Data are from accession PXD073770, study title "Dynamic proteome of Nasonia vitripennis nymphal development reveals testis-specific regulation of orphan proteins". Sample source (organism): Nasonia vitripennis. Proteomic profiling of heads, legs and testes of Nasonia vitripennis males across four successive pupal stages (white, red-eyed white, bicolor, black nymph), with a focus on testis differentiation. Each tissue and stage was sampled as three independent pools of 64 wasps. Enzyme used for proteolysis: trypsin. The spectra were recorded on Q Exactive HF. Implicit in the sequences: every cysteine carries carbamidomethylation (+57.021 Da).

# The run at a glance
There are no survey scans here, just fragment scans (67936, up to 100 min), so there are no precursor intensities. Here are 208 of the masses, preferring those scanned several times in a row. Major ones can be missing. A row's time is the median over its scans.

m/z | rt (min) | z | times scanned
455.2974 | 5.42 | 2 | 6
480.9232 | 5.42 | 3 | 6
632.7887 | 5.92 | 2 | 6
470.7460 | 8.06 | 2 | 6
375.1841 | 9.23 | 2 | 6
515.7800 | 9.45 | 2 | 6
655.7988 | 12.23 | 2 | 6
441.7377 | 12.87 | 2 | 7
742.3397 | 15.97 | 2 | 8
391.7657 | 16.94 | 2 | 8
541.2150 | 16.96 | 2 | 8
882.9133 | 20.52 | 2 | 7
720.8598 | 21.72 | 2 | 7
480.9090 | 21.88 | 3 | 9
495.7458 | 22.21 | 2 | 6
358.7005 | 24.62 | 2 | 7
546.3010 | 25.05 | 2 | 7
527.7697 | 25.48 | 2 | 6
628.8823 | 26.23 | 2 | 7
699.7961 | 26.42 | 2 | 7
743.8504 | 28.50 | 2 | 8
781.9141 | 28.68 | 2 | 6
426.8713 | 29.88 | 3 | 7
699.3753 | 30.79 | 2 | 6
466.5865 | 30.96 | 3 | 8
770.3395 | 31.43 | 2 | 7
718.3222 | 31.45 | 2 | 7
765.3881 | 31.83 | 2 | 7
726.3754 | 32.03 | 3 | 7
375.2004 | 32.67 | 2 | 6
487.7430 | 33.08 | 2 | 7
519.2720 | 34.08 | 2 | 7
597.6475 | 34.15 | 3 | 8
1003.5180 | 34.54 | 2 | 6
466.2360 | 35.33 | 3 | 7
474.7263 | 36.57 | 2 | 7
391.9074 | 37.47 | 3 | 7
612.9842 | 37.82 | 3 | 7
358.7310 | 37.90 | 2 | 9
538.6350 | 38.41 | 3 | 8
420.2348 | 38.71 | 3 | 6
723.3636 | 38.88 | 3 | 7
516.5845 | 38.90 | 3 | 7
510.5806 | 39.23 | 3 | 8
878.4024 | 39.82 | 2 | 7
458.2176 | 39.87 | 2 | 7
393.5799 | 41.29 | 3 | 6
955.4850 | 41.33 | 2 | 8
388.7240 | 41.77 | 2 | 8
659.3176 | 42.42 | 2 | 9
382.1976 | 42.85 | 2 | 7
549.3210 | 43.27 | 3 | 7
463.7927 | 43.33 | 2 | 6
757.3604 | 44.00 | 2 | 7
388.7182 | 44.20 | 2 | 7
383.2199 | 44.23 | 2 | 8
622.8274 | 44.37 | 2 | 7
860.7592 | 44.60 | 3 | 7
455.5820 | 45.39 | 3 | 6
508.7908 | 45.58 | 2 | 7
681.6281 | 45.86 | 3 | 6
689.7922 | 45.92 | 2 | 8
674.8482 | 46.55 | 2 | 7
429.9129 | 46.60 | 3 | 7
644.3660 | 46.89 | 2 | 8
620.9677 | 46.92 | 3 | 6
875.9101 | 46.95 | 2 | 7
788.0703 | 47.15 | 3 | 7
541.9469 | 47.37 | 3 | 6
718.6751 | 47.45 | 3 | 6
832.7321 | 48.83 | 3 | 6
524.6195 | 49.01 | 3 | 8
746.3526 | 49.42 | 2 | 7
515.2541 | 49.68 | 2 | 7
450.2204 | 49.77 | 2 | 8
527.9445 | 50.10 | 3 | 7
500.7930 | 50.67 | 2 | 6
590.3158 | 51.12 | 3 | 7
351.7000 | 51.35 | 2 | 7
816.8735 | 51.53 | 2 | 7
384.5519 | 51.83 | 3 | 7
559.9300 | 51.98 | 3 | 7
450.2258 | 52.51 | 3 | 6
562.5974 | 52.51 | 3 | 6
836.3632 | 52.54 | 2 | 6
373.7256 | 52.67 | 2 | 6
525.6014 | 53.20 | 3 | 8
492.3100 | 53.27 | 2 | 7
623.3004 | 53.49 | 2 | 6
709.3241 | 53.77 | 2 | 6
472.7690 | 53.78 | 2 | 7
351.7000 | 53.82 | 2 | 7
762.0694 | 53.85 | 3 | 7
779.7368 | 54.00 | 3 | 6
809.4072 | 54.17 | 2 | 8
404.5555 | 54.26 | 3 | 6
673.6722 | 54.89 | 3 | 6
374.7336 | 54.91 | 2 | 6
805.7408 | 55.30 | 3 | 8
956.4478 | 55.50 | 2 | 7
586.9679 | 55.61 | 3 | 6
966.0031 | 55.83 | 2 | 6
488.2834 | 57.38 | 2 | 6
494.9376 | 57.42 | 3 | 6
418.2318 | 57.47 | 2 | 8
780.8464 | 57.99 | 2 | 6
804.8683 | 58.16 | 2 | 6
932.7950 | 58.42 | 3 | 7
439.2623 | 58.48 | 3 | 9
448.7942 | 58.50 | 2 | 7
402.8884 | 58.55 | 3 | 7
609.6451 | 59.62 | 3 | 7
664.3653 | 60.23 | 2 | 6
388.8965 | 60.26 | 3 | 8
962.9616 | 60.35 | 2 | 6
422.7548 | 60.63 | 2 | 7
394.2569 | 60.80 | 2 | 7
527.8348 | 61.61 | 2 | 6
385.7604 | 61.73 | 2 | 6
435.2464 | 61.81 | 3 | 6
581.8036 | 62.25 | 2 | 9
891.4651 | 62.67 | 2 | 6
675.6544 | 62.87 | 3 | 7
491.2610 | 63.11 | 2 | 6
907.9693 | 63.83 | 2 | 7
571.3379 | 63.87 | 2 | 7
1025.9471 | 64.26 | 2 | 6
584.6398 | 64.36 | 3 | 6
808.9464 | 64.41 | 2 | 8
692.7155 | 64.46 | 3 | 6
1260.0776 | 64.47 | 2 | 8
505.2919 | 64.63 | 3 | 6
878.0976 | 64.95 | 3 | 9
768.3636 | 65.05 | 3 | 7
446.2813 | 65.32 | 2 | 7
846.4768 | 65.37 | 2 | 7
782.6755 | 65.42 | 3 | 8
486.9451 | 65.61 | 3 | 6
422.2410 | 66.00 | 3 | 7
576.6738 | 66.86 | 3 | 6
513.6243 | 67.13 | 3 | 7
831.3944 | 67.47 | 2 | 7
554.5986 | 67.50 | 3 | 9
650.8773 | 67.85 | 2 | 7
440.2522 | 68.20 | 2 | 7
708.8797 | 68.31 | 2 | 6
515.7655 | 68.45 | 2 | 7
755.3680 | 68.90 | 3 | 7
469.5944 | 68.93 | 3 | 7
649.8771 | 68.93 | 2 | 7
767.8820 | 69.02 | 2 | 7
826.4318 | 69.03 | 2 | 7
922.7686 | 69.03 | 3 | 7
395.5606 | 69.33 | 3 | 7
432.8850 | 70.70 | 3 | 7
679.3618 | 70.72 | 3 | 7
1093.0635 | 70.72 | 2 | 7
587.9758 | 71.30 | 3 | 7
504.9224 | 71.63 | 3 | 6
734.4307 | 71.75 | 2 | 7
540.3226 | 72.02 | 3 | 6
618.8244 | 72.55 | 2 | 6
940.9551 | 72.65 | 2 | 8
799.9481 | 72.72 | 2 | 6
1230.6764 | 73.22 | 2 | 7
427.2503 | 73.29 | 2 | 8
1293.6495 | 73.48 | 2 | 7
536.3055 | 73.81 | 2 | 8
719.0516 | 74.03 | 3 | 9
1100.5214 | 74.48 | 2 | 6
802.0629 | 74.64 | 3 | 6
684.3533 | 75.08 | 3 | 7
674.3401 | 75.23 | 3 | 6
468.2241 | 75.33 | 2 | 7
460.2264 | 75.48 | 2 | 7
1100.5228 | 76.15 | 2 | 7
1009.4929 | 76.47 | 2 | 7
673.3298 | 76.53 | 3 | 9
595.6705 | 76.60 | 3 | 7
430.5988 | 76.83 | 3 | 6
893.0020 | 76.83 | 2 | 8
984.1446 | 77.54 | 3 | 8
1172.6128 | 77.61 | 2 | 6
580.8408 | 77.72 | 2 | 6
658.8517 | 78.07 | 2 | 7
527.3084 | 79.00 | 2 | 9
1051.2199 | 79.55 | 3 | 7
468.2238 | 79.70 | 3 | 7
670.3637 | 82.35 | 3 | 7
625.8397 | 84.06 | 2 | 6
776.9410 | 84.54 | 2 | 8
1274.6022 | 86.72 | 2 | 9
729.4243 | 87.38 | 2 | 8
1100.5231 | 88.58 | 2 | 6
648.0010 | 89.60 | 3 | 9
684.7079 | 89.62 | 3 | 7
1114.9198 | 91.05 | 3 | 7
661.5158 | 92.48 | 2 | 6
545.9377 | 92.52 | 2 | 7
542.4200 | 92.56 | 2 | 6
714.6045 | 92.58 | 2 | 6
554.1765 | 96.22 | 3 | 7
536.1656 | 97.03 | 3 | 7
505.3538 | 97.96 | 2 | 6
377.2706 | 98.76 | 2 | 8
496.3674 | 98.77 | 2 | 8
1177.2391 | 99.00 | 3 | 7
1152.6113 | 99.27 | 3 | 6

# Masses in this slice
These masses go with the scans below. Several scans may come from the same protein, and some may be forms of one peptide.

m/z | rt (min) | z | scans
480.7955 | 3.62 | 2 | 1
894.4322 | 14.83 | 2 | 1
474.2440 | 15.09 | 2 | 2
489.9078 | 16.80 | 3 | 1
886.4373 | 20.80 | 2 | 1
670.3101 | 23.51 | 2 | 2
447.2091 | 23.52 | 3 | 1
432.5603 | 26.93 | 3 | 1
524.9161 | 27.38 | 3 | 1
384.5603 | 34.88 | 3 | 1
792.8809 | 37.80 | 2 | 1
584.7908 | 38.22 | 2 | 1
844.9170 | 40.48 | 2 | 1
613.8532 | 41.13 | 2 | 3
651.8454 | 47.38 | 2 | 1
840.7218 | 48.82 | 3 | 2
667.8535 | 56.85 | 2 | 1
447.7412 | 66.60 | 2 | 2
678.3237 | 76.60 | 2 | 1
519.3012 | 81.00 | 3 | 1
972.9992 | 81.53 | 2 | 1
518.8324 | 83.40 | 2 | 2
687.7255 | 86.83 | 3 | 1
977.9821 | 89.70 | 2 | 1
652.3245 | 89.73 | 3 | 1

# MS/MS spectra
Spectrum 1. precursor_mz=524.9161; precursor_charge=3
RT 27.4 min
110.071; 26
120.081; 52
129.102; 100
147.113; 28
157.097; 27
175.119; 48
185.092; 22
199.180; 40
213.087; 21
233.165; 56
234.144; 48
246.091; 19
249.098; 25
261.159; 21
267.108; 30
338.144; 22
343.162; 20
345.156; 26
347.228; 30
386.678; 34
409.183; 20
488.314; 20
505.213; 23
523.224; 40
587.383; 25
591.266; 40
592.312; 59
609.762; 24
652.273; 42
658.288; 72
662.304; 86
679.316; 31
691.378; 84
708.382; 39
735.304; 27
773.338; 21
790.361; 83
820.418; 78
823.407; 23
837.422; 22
Sequences that fit:
1. EHAANETEVNMISK, very strong, 99%
Ion assignments:
110.071,Imm-H
129.102,y1-H2O
147.113,y1
234.144,y2
249.098,b2-H2O
267.108,b2
338.144,b3
343.162,int. EVN
345.156,int. VNM
347.228,y3
409.183,b4
505.213,b5-H2O
523.224,b5
592.312,y5
652.273,b6
691.378,y6
735.304,b7-H2O
820.418,y7

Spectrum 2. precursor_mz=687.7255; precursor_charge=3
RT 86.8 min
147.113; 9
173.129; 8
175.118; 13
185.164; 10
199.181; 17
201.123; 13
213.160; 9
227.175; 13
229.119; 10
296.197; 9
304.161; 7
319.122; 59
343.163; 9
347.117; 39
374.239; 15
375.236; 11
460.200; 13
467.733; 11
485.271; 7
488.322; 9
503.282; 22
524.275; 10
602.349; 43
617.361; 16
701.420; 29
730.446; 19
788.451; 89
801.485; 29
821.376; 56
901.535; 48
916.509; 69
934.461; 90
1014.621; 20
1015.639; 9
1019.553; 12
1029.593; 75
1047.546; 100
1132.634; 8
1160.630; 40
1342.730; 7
Sequences that fit:
1. ITRGDYDLLLLSVVENLK, very strong, 99%
Ion assignments:
147.113,y1
173.129,int. LS-CO
199.181,int. LL-CO
201.123,int. LS
227.175,int. LL
229.119,int. DL
343.163,int. VEN
374.239,y3
467.733,b8(2+)
485.271,y4-H2O
503.282,y4
524.275,b9(2+)
602.349,y5
701.420,y6
788.451,y7
821.376,b7
901.535,y8
934.461,b8
1014.621,y9
1019.553,a9
1047.546,b9
1132.634,a10
1160.630,b10
1342.730,b12-H2O

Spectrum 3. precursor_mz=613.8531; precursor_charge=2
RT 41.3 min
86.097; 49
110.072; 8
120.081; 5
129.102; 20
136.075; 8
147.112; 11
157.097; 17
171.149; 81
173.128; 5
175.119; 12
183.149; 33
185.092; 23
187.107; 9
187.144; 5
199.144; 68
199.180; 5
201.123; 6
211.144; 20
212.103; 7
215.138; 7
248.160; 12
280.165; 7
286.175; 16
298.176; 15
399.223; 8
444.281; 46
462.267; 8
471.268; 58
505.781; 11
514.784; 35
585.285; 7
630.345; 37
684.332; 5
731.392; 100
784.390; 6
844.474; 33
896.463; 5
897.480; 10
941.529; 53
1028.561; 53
Sequences that fit:
1. VVSPITGEPVTK, very strong, 99%
Ion assignments:
86.097,Imm-L/I
129.102,y1-H2O
147.112,y1
157.097,int. SP-CO
171.149,a2
173.128,int. VT-CO
183.149,int. PI-CO
185.092,int. SP
187.107,int. VS
187.144,int. IT-CO
199.144,b2
201.123,int. VT
211.144,int. PI
215.138,int. IT
248.160,y2
280.165,int. SPI-H2O
286.175,b3
298.176,int. SPI
399.223,int. SPIT
444.281,y4
462.267,y9-H2O(2+)
471.268,y9(2+)
505.781,y10-H2O(2+)
514.784,y10(2+)
630.345,y6
731.392,y7
844.474,y8
941.529,y9
1028.561,y10

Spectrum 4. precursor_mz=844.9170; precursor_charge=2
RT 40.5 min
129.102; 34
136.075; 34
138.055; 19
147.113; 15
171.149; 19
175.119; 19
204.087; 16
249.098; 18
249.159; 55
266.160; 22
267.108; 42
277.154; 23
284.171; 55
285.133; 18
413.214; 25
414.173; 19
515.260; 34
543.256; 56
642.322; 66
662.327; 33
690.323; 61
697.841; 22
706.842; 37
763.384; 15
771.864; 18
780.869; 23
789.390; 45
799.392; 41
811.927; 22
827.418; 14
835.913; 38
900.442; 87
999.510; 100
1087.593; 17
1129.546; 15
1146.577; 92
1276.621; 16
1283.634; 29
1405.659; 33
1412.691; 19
Sequences that fit:
1. YIEHFVTGSLEEHK, very strong, 99%
Ion assignments:
129.102,y1-H2O
136.075,Imm-Y
147.113,y1
249.098,int. EH-H2O
249.159,a2
266.160,y2-H2O
267.108,int. EH
277.154,b2
284.171,y2
285.133,int. HF
413.214,y3
414.173,int. EHF
515.260,a4
543.256,b4
642.322,y11(2+)
662.327,a5
690.323,b5
697.841,y12-H2O(2+)
706.842,y12(2+)
763.384,y13(2+)
771.864,b13(2+)
789.390,b6
799.392,y7
835.913,precursor-H2O(2+)
900.442,y8
999.510,y9
1146.577,y10
1276.621,b11
1283.634,y11
1405.659,b12
1412.691,y12

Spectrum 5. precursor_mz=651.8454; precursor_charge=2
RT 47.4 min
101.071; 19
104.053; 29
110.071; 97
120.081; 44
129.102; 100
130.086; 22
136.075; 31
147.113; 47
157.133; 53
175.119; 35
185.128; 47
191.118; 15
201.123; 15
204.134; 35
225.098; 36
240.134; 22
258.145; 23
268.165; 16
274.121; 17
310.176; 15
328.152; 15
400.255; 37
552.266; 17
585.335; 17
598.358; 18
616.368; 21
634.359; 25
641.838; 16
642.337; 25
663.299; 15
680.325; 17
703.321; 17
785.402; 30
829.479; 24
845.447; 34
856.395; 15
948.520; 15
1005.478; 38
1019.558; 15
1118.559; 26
Sequences that fit:
1. AILCNDTLVQR, very strong, 99%
Ion assignments:
101.071,Imm-Q
157.133,a2
175.119,y1
185.128,b2
845.447,y7
1005.478,y8
1118.559,y9

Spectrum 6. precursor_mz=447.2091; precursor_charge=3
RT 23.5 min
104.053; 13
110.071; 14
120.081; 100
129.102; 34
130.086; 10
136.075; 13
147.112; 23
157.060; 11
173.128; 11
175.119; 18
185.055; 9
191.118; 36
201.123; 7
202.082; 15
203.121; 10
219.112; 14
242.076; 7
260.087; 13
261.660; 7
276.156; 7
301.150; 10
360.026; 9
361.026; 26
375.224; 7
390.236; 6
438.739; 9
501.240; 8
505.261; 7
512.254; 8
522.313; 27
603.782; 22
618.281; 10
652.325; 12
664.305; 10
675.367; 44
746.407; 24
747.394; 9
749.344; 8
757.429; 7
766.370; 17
Sequences that fit:
1. SNDGSLNFDKDK, very strong, 99%
Ion assignments:
120.081,Imm-F
129.102,y1-H2O
130.086,y1-NH3
147.112,y1
185.055,b2-NH3
202.082,b2
242.076,int. DGS-H2O
260.087,int. DGS
390.236,y3
505.261,y4
512.254,y9(2+)
618.281,y11-NH3(2+)
652.325,y5
749.344,y6-NH3
766.370,y6

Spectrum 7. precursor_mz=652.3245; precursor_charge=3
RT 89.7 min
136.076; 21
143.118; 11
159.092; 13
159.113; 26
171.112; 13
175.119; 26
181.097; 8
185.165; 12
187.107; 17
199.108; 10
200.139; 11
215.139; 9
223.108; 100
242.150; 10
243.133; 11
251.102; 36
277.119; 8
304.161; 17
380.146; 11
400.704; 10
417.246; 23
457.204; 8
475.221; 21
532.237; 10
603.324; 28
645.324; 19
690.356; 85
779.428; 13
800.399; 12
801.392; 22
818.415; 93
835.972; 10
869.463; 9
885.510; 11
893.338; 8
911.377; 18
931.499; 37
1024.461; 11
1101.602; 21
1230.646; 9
Sequences that fit:
1. SYEPTFEGLIQSWIER, very strong, 99%
Ion assignments:
136.076,Imm-Y
143.118,int. GL-CO
159.092,Imm-W
171.112,int. GL
175.119,y1
181.097,int. PT-H2O
199.108,int. PT
215.139,int. IE-CO
223.108,a2
242.150,int. IQ
243.133,int. IE
251.102,b2
277.119,int. FE
304.161,y2
380.146,b3
400.704,y6-H2O(2+)
417.246,y3
475.221,int. EPTF
532.237,int. PTFEG
603.324,y4
645.324,int. PTFEGL
690.356,y5
800.399,y6-H2O
801.392,y6-NH3
818.415,y6
911.377,b8
931.499,y7
1024.461,b9
1101.602,y9
1230.646,y10

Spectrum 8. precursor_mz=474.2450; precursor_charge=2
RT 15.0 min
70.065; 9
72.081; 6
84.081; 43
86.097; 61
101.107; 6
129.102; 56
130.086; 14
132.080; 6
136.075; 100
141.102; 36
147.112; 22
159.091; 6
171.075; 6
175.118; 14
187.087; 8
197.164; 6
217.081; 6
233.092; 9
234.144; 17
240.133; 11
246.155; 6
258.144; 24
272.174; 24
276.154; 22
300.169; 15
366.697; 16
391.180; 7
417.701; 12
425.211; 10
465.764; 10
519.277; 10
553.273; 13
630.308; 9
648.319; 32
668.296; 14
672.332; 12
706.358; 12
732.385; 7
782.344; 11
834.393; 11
Sequences that fit:
1. LWEKDEK, very strong, 99%
Ion assignments:
84.081,Imm-K-NH3
86.097,Imm-L/I
101.107,Imm-K
129.102,y1-H2O
130.086,y1-NH3
147.112,y1
159.091,Imm-W
258.144,y2-H2O
272.174,a2
276.154,y2
300.169,b2
391.180,y3
417.701,y6(2+)
519.277,y4
630.308,y5-H2O
648.319,y5
672.332,b5
834.393,y6

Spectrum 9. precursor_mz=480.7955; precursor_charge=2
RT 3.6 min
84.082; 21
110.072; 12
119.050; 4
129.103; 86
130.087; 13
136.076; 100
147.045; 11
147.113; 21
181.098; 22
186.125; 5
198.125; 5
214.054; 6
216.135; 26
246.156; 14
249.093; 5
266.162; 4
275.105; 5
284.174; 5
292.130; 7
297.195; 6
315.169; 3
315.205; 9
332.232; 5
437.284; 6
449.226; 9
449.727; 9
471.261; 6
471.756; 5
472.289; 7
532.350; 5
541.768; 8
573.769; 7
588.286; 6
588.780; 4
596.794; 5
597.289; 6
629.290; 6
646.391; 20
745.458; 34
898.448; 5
Sequences that fit:
1. SKVNTVGKK, very strong, 99%
Ion assignments:
84.082,Imm-K-NH3
129.103,y1-H2O
130.087,y1-NH3
147.113,y1
198.125,b2-H2O
216.135,b2
297.195,b3-H2O
315.169,int. VNT
315.205,b3
332.232,y3
437.284,y8(2+)
472.289,precursor-NH3(2+)
532.350,y5
646.391,y6
745.458,y7

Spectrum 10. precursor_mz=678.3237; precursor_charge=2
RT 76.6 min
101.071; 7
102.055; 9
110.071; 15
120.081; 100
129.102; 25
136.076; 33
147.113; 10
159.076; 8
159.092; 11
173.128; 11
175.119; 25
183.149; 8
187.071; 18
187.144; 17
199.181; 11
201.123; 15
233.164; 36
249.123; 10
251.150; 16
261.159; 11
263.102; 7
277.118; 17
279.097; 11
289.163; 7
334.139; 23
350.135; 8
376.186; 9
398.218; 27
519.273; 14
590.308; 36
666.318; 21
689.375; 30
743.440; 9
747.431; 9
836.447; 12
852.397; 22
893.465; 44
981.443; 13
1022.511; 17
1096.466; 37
Sequences that fit:
1. GEFEGFVAMVNR, very strong, 99%
Ion assignments:
102.055,Imm-E
120.081,Imm-F
159.076,a2
175.119,y1
187.071,b2
249.123,int. EF-CO
277.118,int. EF
289.163,y2
334.139,b3
519.273,y4
590.308,y5
689.375,y6
836.447,y7
893.465,y8
1022.511,y9

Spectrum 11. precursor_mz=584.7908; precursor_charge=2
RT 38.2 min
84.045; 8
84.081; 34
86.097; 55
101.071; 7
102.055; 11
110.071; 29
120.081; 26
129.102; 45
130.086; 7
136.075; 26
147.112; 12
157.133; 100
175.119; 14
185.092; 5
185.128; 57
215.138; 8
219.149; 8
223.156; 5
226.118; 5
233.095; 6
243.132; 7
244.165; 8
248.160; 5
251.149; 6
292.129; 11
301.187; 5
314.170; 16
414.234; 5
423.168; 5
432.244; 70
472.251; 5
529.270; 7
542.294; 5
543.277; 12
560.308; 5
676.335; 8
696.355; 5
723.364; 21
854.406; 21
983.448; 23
Sequences that fit:
1. ALEMYQPSTK at M+1, very strong, 99%
Ion assignments:
84.045,Imm-E-H2O
84.081,Imm-K-NH3
86.097,Imm-L/I
101.071,Imm-Q
102.055,Imm-E
129.102,y1-H2O
130.086,y1-NH3
136.075,Imm-Y
147.112,y1
157.133,a2
185.092,int. PS
185.128,b2
215.138,int. LE-CO
226.118,int. QP
243.132,int. LE
248.160,y2
292.129,int. YQ
314.170,b3
414.234,y4-H2O
423.168,int. MYQ
432.244,y4
542.294,y5-H2O
543.277,y5-NH3
560.308,y5
723.364,y6
854.406,y7
983.448,y8

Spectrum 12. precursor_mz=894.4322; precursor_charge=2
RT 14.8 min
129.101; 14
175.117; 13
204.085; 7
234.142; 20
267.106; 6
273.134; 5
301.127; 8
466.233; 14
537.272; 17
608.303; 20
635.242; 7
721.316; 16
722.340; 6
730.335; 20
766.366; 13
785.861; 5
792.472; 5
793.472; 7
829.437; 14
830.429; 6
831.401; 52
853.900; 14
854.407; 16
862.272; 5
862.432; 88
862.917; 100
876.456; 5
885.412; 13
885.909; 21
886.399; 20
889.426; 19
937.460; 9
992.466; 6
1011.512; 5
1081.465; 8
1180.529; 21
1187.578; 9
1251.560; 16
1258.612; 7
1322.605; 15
Sequences that fit:
1. AKEHAANETEVNM(+15.99)ISK, very strong, 99%
Ion assignments:
129.101,y1-H2O
234.142,y2
466.233,b4
537.272,b5
608.303,y5
721.316,b13(2+)
722.340,b7
730.335,y13(2+)
785.861,y14-H2O(2+)
885.412,precursor-H2O(2+)
885.909,precursor-NH3(2+)
937.460,y8
1081.465,b10
1180.529,y10
1187.578,y11-CH4SO
1251.560,y11
1258.612,y12-CH4SO
1322.605,y12

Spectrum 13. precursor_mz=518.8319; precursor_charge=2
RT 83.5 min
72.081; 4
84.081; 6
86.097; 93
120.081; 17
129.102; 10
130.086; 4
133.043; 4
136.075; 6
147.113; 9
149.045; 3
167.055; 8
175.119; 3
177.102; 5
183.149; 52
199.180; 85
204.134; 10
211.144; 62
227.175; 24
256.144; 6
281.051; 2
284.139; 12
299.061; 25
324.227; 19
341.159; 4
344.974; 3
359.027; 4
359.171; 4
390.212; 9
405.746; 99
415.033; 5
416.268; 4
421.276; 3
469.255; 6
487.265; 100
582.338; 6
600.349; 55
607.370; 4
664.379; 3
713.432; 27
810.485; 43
Sequences that fit:
1. LLPLLPWGK, very strong, 99%
Ion assignments:
84.081,Imm-K-NH3
86.097,Imm-L/I
129.102,y1-H2O
130.086,y1-NH3
147.113,y1
183.149,int. LP-CO
199.180,a2
204.134,y2
211.144,int. LP
227.175,b2
256.144,int. PW-CO
284.139,int. PW
324.227,b3
341.159,int. PWG
390.212,y3
405.746,y7(2+)
469.255,y4-H2O
487.265,y4
600.349,y5
664.379,int. PLLPWG
713.432,y6
810.485,y7

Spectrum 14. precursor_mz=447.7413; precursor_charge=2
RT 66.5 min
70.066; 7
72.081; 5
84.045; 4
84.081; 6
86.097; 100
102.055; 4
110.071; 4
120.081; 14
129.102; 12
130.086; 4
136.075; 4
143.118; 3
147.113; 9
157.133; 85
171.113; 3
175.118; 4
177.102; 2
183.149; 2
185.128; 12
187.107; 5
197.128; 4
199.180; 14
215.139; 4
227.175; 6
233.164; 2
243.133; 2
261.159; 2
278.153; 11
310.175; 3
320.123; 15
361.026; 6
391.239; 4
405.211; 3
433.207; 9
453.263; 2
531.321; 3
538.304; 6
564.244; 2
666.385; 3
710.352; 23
Sequences that fit:
1. AIGDFLMK, very strong, 99%
Ion assignments:
84.081,Imm-K-NH3
86.097,Imm-L/I
120.081,Imm-F
129.102,y1-H2O
130.086,y1-NH3
143.118,int. IG-CO
147.113,y1
157.133,a2
171.113,int. IG
185.128,b2
233.164,int. FL-CO
261.159,int. FL
278.153,y2
320.123,int. GDF
391.239,y3
433.207,int. IGDF
538.304,y4
710.352,y6

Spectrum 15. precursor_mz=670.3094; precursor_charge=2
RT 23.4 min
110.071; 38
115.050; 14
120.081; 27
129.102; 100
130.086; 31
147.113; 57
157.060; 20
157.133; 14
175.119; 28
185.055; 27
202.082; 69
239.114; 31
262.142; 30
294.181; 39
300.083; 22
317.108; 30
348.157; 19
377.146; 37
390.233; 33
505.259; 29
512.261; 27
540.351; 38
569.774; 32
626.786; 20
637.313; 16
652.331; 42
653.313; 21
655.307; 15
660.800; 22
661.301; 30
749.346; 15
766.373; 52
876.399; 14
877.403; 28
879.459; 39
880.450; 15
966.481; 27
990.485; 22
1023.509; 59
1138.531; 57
Same neutral mass as scan 6, at another charge and at about the same time. The peaks in common include scan 6's b2, y1, y3, y4, y5, y6 and y9(2+).
Sequences that fit:
1. SNDGSLNFDKDK, very strong, 99%
Ion assignments:
120.081,Imm-F
129.102,y1-H2O
130.086,y1-NH3
147.113,y1
185.055,b2-NH3
202.082,b2
262.142,y2
300.083,b3-NH3
317.108,b3
377.146,int. NFD
390.233,y3
505.259,y4
512.261,y9(2+)
569.774,y10(2+)
626.786,y11(2+)
652.331,y5
661.301,precursor-H2O(2+)
749.346,y6-NH3
766.373,y6
879.459,y7
966.481,y8
1023.509,y9
1138.531,y10

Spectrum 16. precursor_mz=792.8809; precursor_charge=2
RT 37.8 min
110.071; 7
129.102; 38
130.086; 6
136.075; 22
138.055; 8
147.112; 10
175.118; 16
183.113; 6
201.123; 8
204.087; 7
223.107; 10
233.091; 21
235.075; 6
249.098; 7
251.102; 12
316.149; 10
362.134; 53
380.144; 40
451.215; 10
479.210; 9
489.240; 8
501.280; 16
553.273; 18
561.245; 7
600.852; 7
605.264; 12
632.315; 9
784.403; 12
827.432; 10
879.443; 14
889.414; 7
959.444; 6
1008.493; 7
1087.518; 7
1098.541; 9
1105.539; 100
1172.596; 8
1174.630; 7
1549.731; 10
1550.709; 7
Sequences that fit:
1. YSEVPESGPHPWAK at M+1, very strong, 99%
Ion assignments:
110.071,Imm-H
129.102,y1-H2O
130.086,y1-NH3
136.075,Imm-Y
147.112,y1
201.123,y2-NH3
223.107,a2
233.091,b2-H2O
251.102,b2
316.149,int. SEV
362.134,b3-H2O
380.144,b3
451.215,a4
479.210,b4
501.280,y4
553.273,y10(2+)
605.264,int. PESGPH
879.443,y8
1008.493,y9
1087.518,y10-H2O
1105.539,y10

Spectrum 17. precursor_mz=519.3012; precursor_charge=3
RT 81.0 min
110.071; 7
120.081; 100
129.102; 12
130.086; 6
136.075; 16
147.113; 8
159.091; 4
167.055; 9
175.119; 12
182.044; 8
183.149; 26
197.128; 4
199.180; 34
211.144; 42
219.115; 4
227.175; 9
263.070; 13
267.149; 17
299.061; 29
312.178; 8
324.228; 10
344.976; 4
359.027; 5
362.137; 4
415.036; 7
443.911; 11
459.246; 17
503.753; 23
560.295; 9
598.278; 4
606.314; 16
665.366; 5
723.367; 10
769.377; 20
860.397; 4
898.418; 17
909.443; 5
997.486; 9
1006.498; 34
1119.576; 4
Against scan 13, this peptide measures about 519.23 Da heavier. The peaks in common include that scan's b2, b3 and y1. Shifted by that mass, divided by the ion's charge: scan 13's y2 to 723.367 (y6 here), y3 to 909.443 (y7 here), y4 to 1006.498 (y8 here), y5 to 1119.576 (y9 here), y7(2+) to 665.366 (y11(2+) here).
Sequences that fit:
1. LLPLLPWGKDFEK, very strong, 99%
Ion assignments:
120.081,Imm-F
129.102,y1-H2O
130.086,y1-NH3
147.113,y1
159.091,Imm-W
183.149,int. LP-CO
199.180,a2
211.144,int. LP
227.175,b2
324.228,b3
443.911,y11(3+)
503.753,y8(2+)
560.295,y9(2+)
665.366,y11(2+)
723.367,y6
909.443,y7
1006.498,y8
1119.576,y9
Likely co-fragmented peptide: FFDM(+15.99)VEYFFHR, 3+, precursor 518.57. Ions: y1 175.119, y2 312.178, y3 459.246, y4 606.314, y5 769.377, y6 898.418, y7 997.486

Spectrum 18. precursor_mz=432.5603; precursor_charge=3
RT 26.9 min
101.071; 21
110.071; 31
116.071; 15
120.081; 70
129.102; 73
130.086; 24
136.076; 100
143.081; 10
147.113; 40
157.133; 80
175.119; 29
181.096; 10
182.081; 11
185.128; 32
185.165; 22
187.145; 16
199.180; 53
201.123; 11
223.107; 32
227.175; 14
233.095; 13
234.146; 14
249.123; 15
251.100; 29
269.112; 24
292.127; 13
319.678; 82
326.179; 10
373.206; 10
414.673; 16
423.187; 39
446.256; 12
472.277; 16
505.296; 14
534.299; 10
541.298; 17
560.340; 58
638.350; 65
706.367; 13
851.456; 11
Sequences that fit:
1. ALEMYQPSTKK, strong, 90%
Ion assignments:
101.071,Imm-Q
129.102,y1-H2O
130.086,y1-NH3
136.076,Imm-Y
147.113,y1
157.133,a2
185.128,b2
446.256,y4-NH3
560.340,y5
851.456,y7

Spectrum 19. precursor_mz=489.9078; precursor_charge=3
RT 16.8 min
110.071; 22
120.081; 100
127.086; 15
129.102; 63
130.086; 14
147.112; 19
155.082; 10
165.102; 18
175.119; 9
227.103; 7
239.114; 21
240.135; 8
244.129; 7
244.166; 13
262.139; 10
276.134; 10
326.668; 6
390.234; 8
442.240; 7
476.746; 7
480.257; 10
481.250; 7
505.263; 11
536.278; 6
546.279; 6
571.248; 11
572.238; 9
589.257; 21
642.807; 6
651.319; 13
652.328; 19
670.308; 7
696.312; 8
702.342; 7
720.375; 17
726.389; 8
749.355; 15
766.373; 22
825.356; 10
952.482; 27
Relative to scan 6, the neutral mass is about 128.10 Da heavier. Recurring here: that scan's y1, y3, y4, y5 and y6.
Sequences that fit:
1. KSNDGSLNFDKDK, very strong, 99%
Ion assignments:
120.081,Imm-F
129.102,y1-H2O
130.086,y1-NH3
147.112,y1
244.129,y2-H2O
262.139,y2
326.668,y5(2+)
390.234,y3
505.263,y4
571.248,b6-H2O
589.257,b6
652.328,y5
670.308,y12(2+)
702.342,b7
766.373,y6

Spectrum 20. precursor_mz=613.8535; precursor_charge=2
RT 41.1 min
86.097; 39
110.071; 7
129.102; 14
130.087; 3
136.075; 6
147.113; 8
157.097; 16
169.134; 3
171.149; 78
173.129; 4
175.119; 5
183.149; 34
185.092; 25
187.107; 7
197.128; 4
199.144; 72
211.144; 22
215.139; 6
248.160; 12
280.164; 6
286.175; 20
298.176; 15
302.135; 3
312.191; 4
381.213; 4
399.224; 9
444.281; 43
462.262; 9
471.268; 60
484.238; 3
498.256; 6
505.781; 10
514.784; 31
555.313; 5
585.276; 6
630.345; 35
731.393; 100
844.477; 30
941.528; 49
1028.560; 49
Same precursor as scan 3 and at about the same time. Recurring here: that scan's y4, y6, y7, y8, y9, y9(2+), y10 and y10(2+).
Sequences that fit:
1. VVSPITGEPVTK, very strong, 99%
Ion assignments:
86.097,Imm-L/I
129.102,y1-H2O
130.087,y1-NH3
147.113,y1
157.097,int. SP-CO
169.134,int. PV-CO
171.149,a2
183.149,int. PI-CO
185.092,int. SP
187.107,int. VS
197.128,int. PV
199.144,b2
211.144,int. PI
215.139,int. IT
248.160,y2
280.164,int. SPI-H2O
286.175,b3
298.176,int. SPI
312.191,int. PIT
399.224,int. SPIT
444.281,y4
462.262,y9-H2O(2+)
471.268,y9(2+)
498.256,int. PITGE
505.781,y10-H2O(2+)
514.784,y10(2+)
555.313,y5-H2O
630.345,y6
731.393,y7
844.477,y8
941.528,y9
1028.560,y10

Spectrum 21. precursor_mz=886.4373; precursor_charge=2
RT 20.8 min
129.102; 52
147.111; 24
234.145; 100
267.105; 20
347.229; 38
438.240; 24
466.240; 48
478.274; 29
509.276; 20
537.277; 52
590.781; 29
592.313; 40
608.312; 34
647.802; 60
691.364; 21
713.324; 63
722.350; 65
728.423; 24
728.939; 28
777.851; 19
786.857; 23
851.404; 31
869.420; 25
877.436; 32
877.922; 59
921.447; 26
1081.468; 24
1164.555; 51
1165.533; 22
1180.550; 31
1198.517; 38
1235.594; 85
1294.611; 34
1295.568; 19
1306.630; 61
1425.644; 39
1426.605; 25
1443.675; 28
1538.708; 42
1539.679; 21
Compared with scan 12, this peptide measures about 15.99 Da lighter. Recurring here: scan 12's b4, b5, b7 and y2. Moved by the same mass, divided by the ion's charge: that scan's b13(2+) to 713.324, y5 to 592.313, y10 to 1164.555, y11 to 1235.594, y12 to 1306.630.
Sequences that fit:
1. AKEHAANETEVNMISK, very strong, 99%
Ion assignments:
129.102,y1-H2O
147.111,y1
234.145,y2
347.229,y3
466.240,b4
478.274,y4
537.277,b5
590.781,b11(2+)
592.313,y5
608.312,b6
647.802,b12(2+)
713.324,b13(2+)
722.350,b7
786.857,y14(2+)
851.404,b8
877.436,precursor-H2O(2+)
877.922,precursor-NH3(2+)
1164.555,y10
1180.550,b11
1235.594,y11
1294.611,b12
1306.630,y12
1425.644,b13
1443.675,y13
1538.708,b14

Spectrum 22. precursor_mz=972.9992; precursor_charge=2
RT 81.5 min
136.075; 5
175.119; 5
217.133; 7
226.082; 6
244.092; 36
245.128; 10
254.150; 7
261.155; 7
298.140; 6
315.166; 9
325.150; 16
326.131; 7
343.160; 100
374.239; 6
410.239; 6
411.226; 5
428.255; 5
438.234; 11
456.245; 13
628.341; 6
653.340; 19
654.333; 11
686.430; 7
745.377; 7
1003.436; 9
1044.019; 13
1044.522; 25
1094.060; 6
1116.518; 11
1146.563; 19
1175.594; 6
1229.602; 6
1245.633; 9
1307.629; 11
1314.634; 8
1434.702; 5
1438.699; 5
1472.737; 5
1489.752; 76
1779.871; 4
Sequences that fit:
1. QDVIPFVSEEDQALLNK, very strong, 99%
Ion assignments:
217.133,int. PF-CO
226.082,b2-H2O
244.092,b2
245.128,int. PF
261.155,y2
315.166,a3
325.150,b3-H2O
326.131,b3-NH3
343.160,b3
374.239,y3
438.234,b4-H2O
456.245,b4
745.377,y13(2+)
1146.563,y10
1245.633,y11
1472.737,y13-NH3
1489.752,y13

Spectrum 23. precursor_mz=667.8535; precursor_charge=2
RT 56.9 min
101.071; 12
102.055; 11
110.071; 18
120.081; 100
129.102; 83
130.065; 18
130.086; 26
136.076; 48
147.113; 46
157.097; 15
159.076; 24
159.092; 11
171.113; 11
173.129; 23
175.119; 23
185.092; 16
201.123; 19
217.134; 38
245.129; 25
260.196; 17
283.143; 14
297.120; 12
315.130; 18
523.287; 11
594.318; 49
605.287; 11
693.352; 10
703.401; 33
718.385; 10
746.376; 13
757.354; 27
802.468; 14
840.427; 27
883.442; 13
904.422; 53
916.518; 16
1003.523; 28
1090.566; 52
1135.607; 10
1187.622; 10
Sequences that fit:
1. FPSSNVSENLLK, very strong, 99%
Ion assignments:
102.055,Imm-E
120.081,Imm-F
129.102,y1-H2O
130.086,y1-NH3
147.113,y1
157.097,int. PS-CO
185.092,int. PS
217.134,a2
245.129,b2
260.196,y2
594.318,y11(2+)
703.401,y6
802.468,y7
916.518,y8
1003.523,y9
1090.566,y10
1187.622,y11

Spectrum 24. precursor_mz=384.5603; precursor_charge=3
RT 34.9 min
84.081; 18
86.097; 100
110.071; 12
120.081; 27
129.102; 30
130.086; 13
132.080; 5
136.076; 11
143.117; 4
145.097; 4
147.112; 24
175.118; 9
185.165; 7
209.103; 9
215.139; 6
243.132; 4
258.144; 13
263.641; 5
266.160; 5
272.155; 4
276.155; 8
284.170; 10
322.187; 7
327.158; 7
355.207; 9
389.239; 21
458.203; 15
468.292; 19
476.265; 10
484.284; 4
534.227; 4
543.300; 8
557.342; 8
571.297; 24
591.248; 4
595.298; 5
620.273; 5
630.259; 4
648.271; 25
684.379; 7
Sequences that fit:
1. WRDIILAHK, very strong, 99%
Ion assignments:
84.081,Imm-K-NH3
86.097,Imm-L/I
110.071,Imm-H
129.102,y1-H2O
130.086,y1-NH3
147.112,y1
209.103,int. AH
266.160,y2-H2O
284.170,y2
322.187,int. LAH
355.207,y3
468.292,y4
543.300,a4
571.297,b4
684.379,b5
Likely co-fragmented peptide: FRDDGGLLEK, 3+, precursor 383.87. Ions: y2 276.155, y3 389.239, b4 534.227, b5 591.248, b6 648.271

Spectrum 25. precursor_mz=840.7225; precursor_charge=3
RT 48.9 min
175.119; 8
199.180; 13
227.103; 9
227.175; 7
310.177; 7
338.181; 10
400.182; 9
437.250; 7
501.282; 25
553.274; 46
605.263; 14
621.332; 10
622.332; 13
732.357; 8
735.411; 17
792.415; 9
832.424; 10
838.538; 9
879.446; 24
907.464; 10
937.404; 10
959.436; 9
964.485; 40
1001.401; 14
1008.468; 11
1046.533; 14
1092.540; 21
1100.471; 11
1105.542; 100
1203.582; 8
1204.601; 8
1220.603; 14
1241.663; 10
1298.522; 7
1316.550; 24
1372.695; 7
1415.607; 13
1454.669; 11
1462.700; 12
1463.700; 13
Sequences that fit:
1. AAQEMYDKYSEVPESGPHPWAK, strong, 90%
Ion assignments:
227.103,int. PE
400.182,b4
501.282,y4
553.274,y10(2+)
605.263,int. PESGPH
792.415,y7
879.446,y8
937.404,b8
1100.471,b9
1105.542,y10
1204.601,y11
1316.550,b11
1415.607,b12
Likely co-fragmented peptide: IISM(+15.99)QQGGDLGQVYR, 2+, precursor 840.92. Ions: y1 175.119, b2 227.175, y2 338.181, y3 437.250, y5 622.332, y6 735.411, y8 907.464, y9 964.485, y10 1092.540, y11 1220.603, y13 1454.669

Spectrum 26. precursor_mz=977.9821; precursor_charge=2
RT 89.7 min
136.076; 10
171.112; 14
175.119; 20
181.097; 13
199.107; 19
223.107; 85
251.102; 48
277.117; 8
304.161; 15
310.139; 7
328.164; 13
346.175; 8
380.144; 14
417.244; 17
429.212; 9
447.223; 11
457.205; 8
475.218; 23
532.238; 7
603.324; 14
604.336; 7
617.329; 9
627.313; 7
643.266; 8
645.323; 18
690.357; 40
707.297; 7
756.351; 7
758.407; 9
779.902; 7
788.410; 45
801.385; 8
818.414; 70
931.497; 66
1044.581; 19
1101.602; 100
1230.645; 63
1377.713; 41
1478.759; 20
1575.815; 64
Same neutral mass as scan 7, in a different charge state and at about the same time. Recurring here: scan 7's y2, y3, y4, y5, y6, y7, y9 and y10.
Sequences that fit:
1. SYEPTFEGLIQSWIER, very strong, 99%
Ion assignments:
136.076,Imm-Y
171.112,int. GL
175.119,y1
181.097,int. PT-H2O
199.107,int. PT
223.107,a2
251.102,b2
277.117,int. FE
304.161,y2
328.164,int. PTF-H2O
346.175,int. PTF
380.144,b3
417.244,y3
429.212,int. WIE
447.223,int. FEGL
475.218,int. EPTF
532.238,int. PTFEG
603.324,y4
645.323,int. PTFEGL
690.357,y5
707.297,b6-H2O
779.902,y13-NH3(2+)
788.410,y13(2+)
801.385,y6-NH3
818.414,y6
931.497,y7
1044.581,y8
1101.602,y9
1230.645,y10
1377.713,y11
1478.759,y12
1575.815,y13

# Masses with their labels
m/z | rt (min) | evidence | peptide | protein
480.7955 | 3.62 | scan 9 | SKVNTVGKK | Dipeptidyl peptidase 3 (A0A7M7H393)
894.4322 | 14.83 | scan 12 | AKEHAANETEVNM(+15.99)ISK | Dipeptidyl peptidase 3 (A0A7M7H393)
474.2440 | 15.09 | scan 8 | LWEKDEK | Dipeptidyl peptidase 3 (A0A7M7H393)
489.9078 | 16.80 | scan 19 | KSNDGSLNFDKDK | Dipeptidyl peptidase 3 (A0A7M7H393)
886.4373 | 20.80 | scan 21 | AKEHAANETEVNMISK | Dipeptidyl peptidase 3 (A0A7M7H393)
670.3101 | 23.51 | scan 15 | SNDGSLNFDKDK | Dipeptidyl peptidase 3 (A0A7M7H393)
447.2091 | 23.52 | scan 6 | SNDGSLNFDKDK | Dipeptidyl peptidase 3 (A0A7M7H393)
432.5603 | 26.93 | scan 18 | ALEMYQPSTKK | Dipeptidyl peptidase 3 (A0A7M7H393)
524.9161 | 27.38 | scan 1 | EHAANETEVNMISK | Dipeptidyl peptidase 3 (A0A7M7H393)
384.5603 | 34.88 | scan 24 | WRDIILAHK | Dipeptidyl peptidase 3 (A0A7M7H393)
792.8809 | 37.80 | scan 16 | YSEVPESGPHPWAK at M+1 | Dipeptidyl peptidase 3 (A0A7M7H393)
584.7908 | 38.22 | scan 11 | ALEMYQPSTK at M+1 | Dipeptidyl peptidase 3 (A0A7M7H393)
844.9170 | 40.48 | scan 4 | YIEHFVTGSLEEHK | Dipeptidyl peptidase 3 (A0A7M7H393)
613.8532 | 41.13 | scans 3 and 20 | VVSPITGEPVTK | Dipeptidyl peptidase 3 (A0A7M7H393)
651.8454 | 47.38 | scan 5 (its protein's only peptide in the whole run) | AILCNDTLVQR | PRKCA-binding protein (A0A7M7H2G5) (rests on one peptide)
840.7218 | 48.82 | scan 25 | AAQEMYDKYSEVPESGPHPWAK | Dipeptidyl peptidase 3 (A0A7M7H393)
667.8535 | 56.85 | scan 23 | FPSSNVSENLLK | Dipeptidyl peptidase 3 (A0A7M7H393)
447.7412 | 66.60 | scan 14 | AIGDFLMK | Dipeptidyl peptidase 3 (A0A7M7H393)
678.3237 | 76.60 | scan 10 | GEFEGFVAMVNR | Dipeptidyl peptidase 3 (A0A7M7H393)
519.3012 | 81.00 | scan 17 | LLPLLPWGKDFEK | Dipeptidyl peptidase 3 (A0A7M7H393)
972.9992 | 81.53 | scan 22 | QDVIPFVSEEDQALLNK | Dipeptidyl peptidase 3 (A0A7M7H393)
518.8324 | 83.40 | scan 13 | LLPLLPWGK | Dipeptidyl peptidase 3 (A0A7M7H393)
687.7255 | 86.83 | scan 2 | ITRGDYDLLLLSVVENLK | Dipeptidyl peptidase 3 (A0A7M7H393)
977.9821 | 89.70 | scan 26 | SYEPTFEGLIQSWIER | Dipeptidyl peptidase 3 (A0A7M7H393)
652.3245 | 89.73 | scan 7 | SYEPTFEGLIQSWIER | Dipeptidyl peptidase 3 (A0A7M7H393)

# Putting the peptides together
- Scans 1, 2, 3, 4, 6, 7, 8, 9, 10, 11, 12, 13, 14, 15, 16, 17, 18, 19, 20, 21, 22, 23, 24, 25 and 26: 21 peptides of Dipeptidyl peptidase 3 (100117644, A0A7M7H393). These scans cover residues 299-316, 318-347, 379-390, 406-418, 472-488, 514-538, 605-615, 657-673, 685-715 and 738-772 of its 781 residues.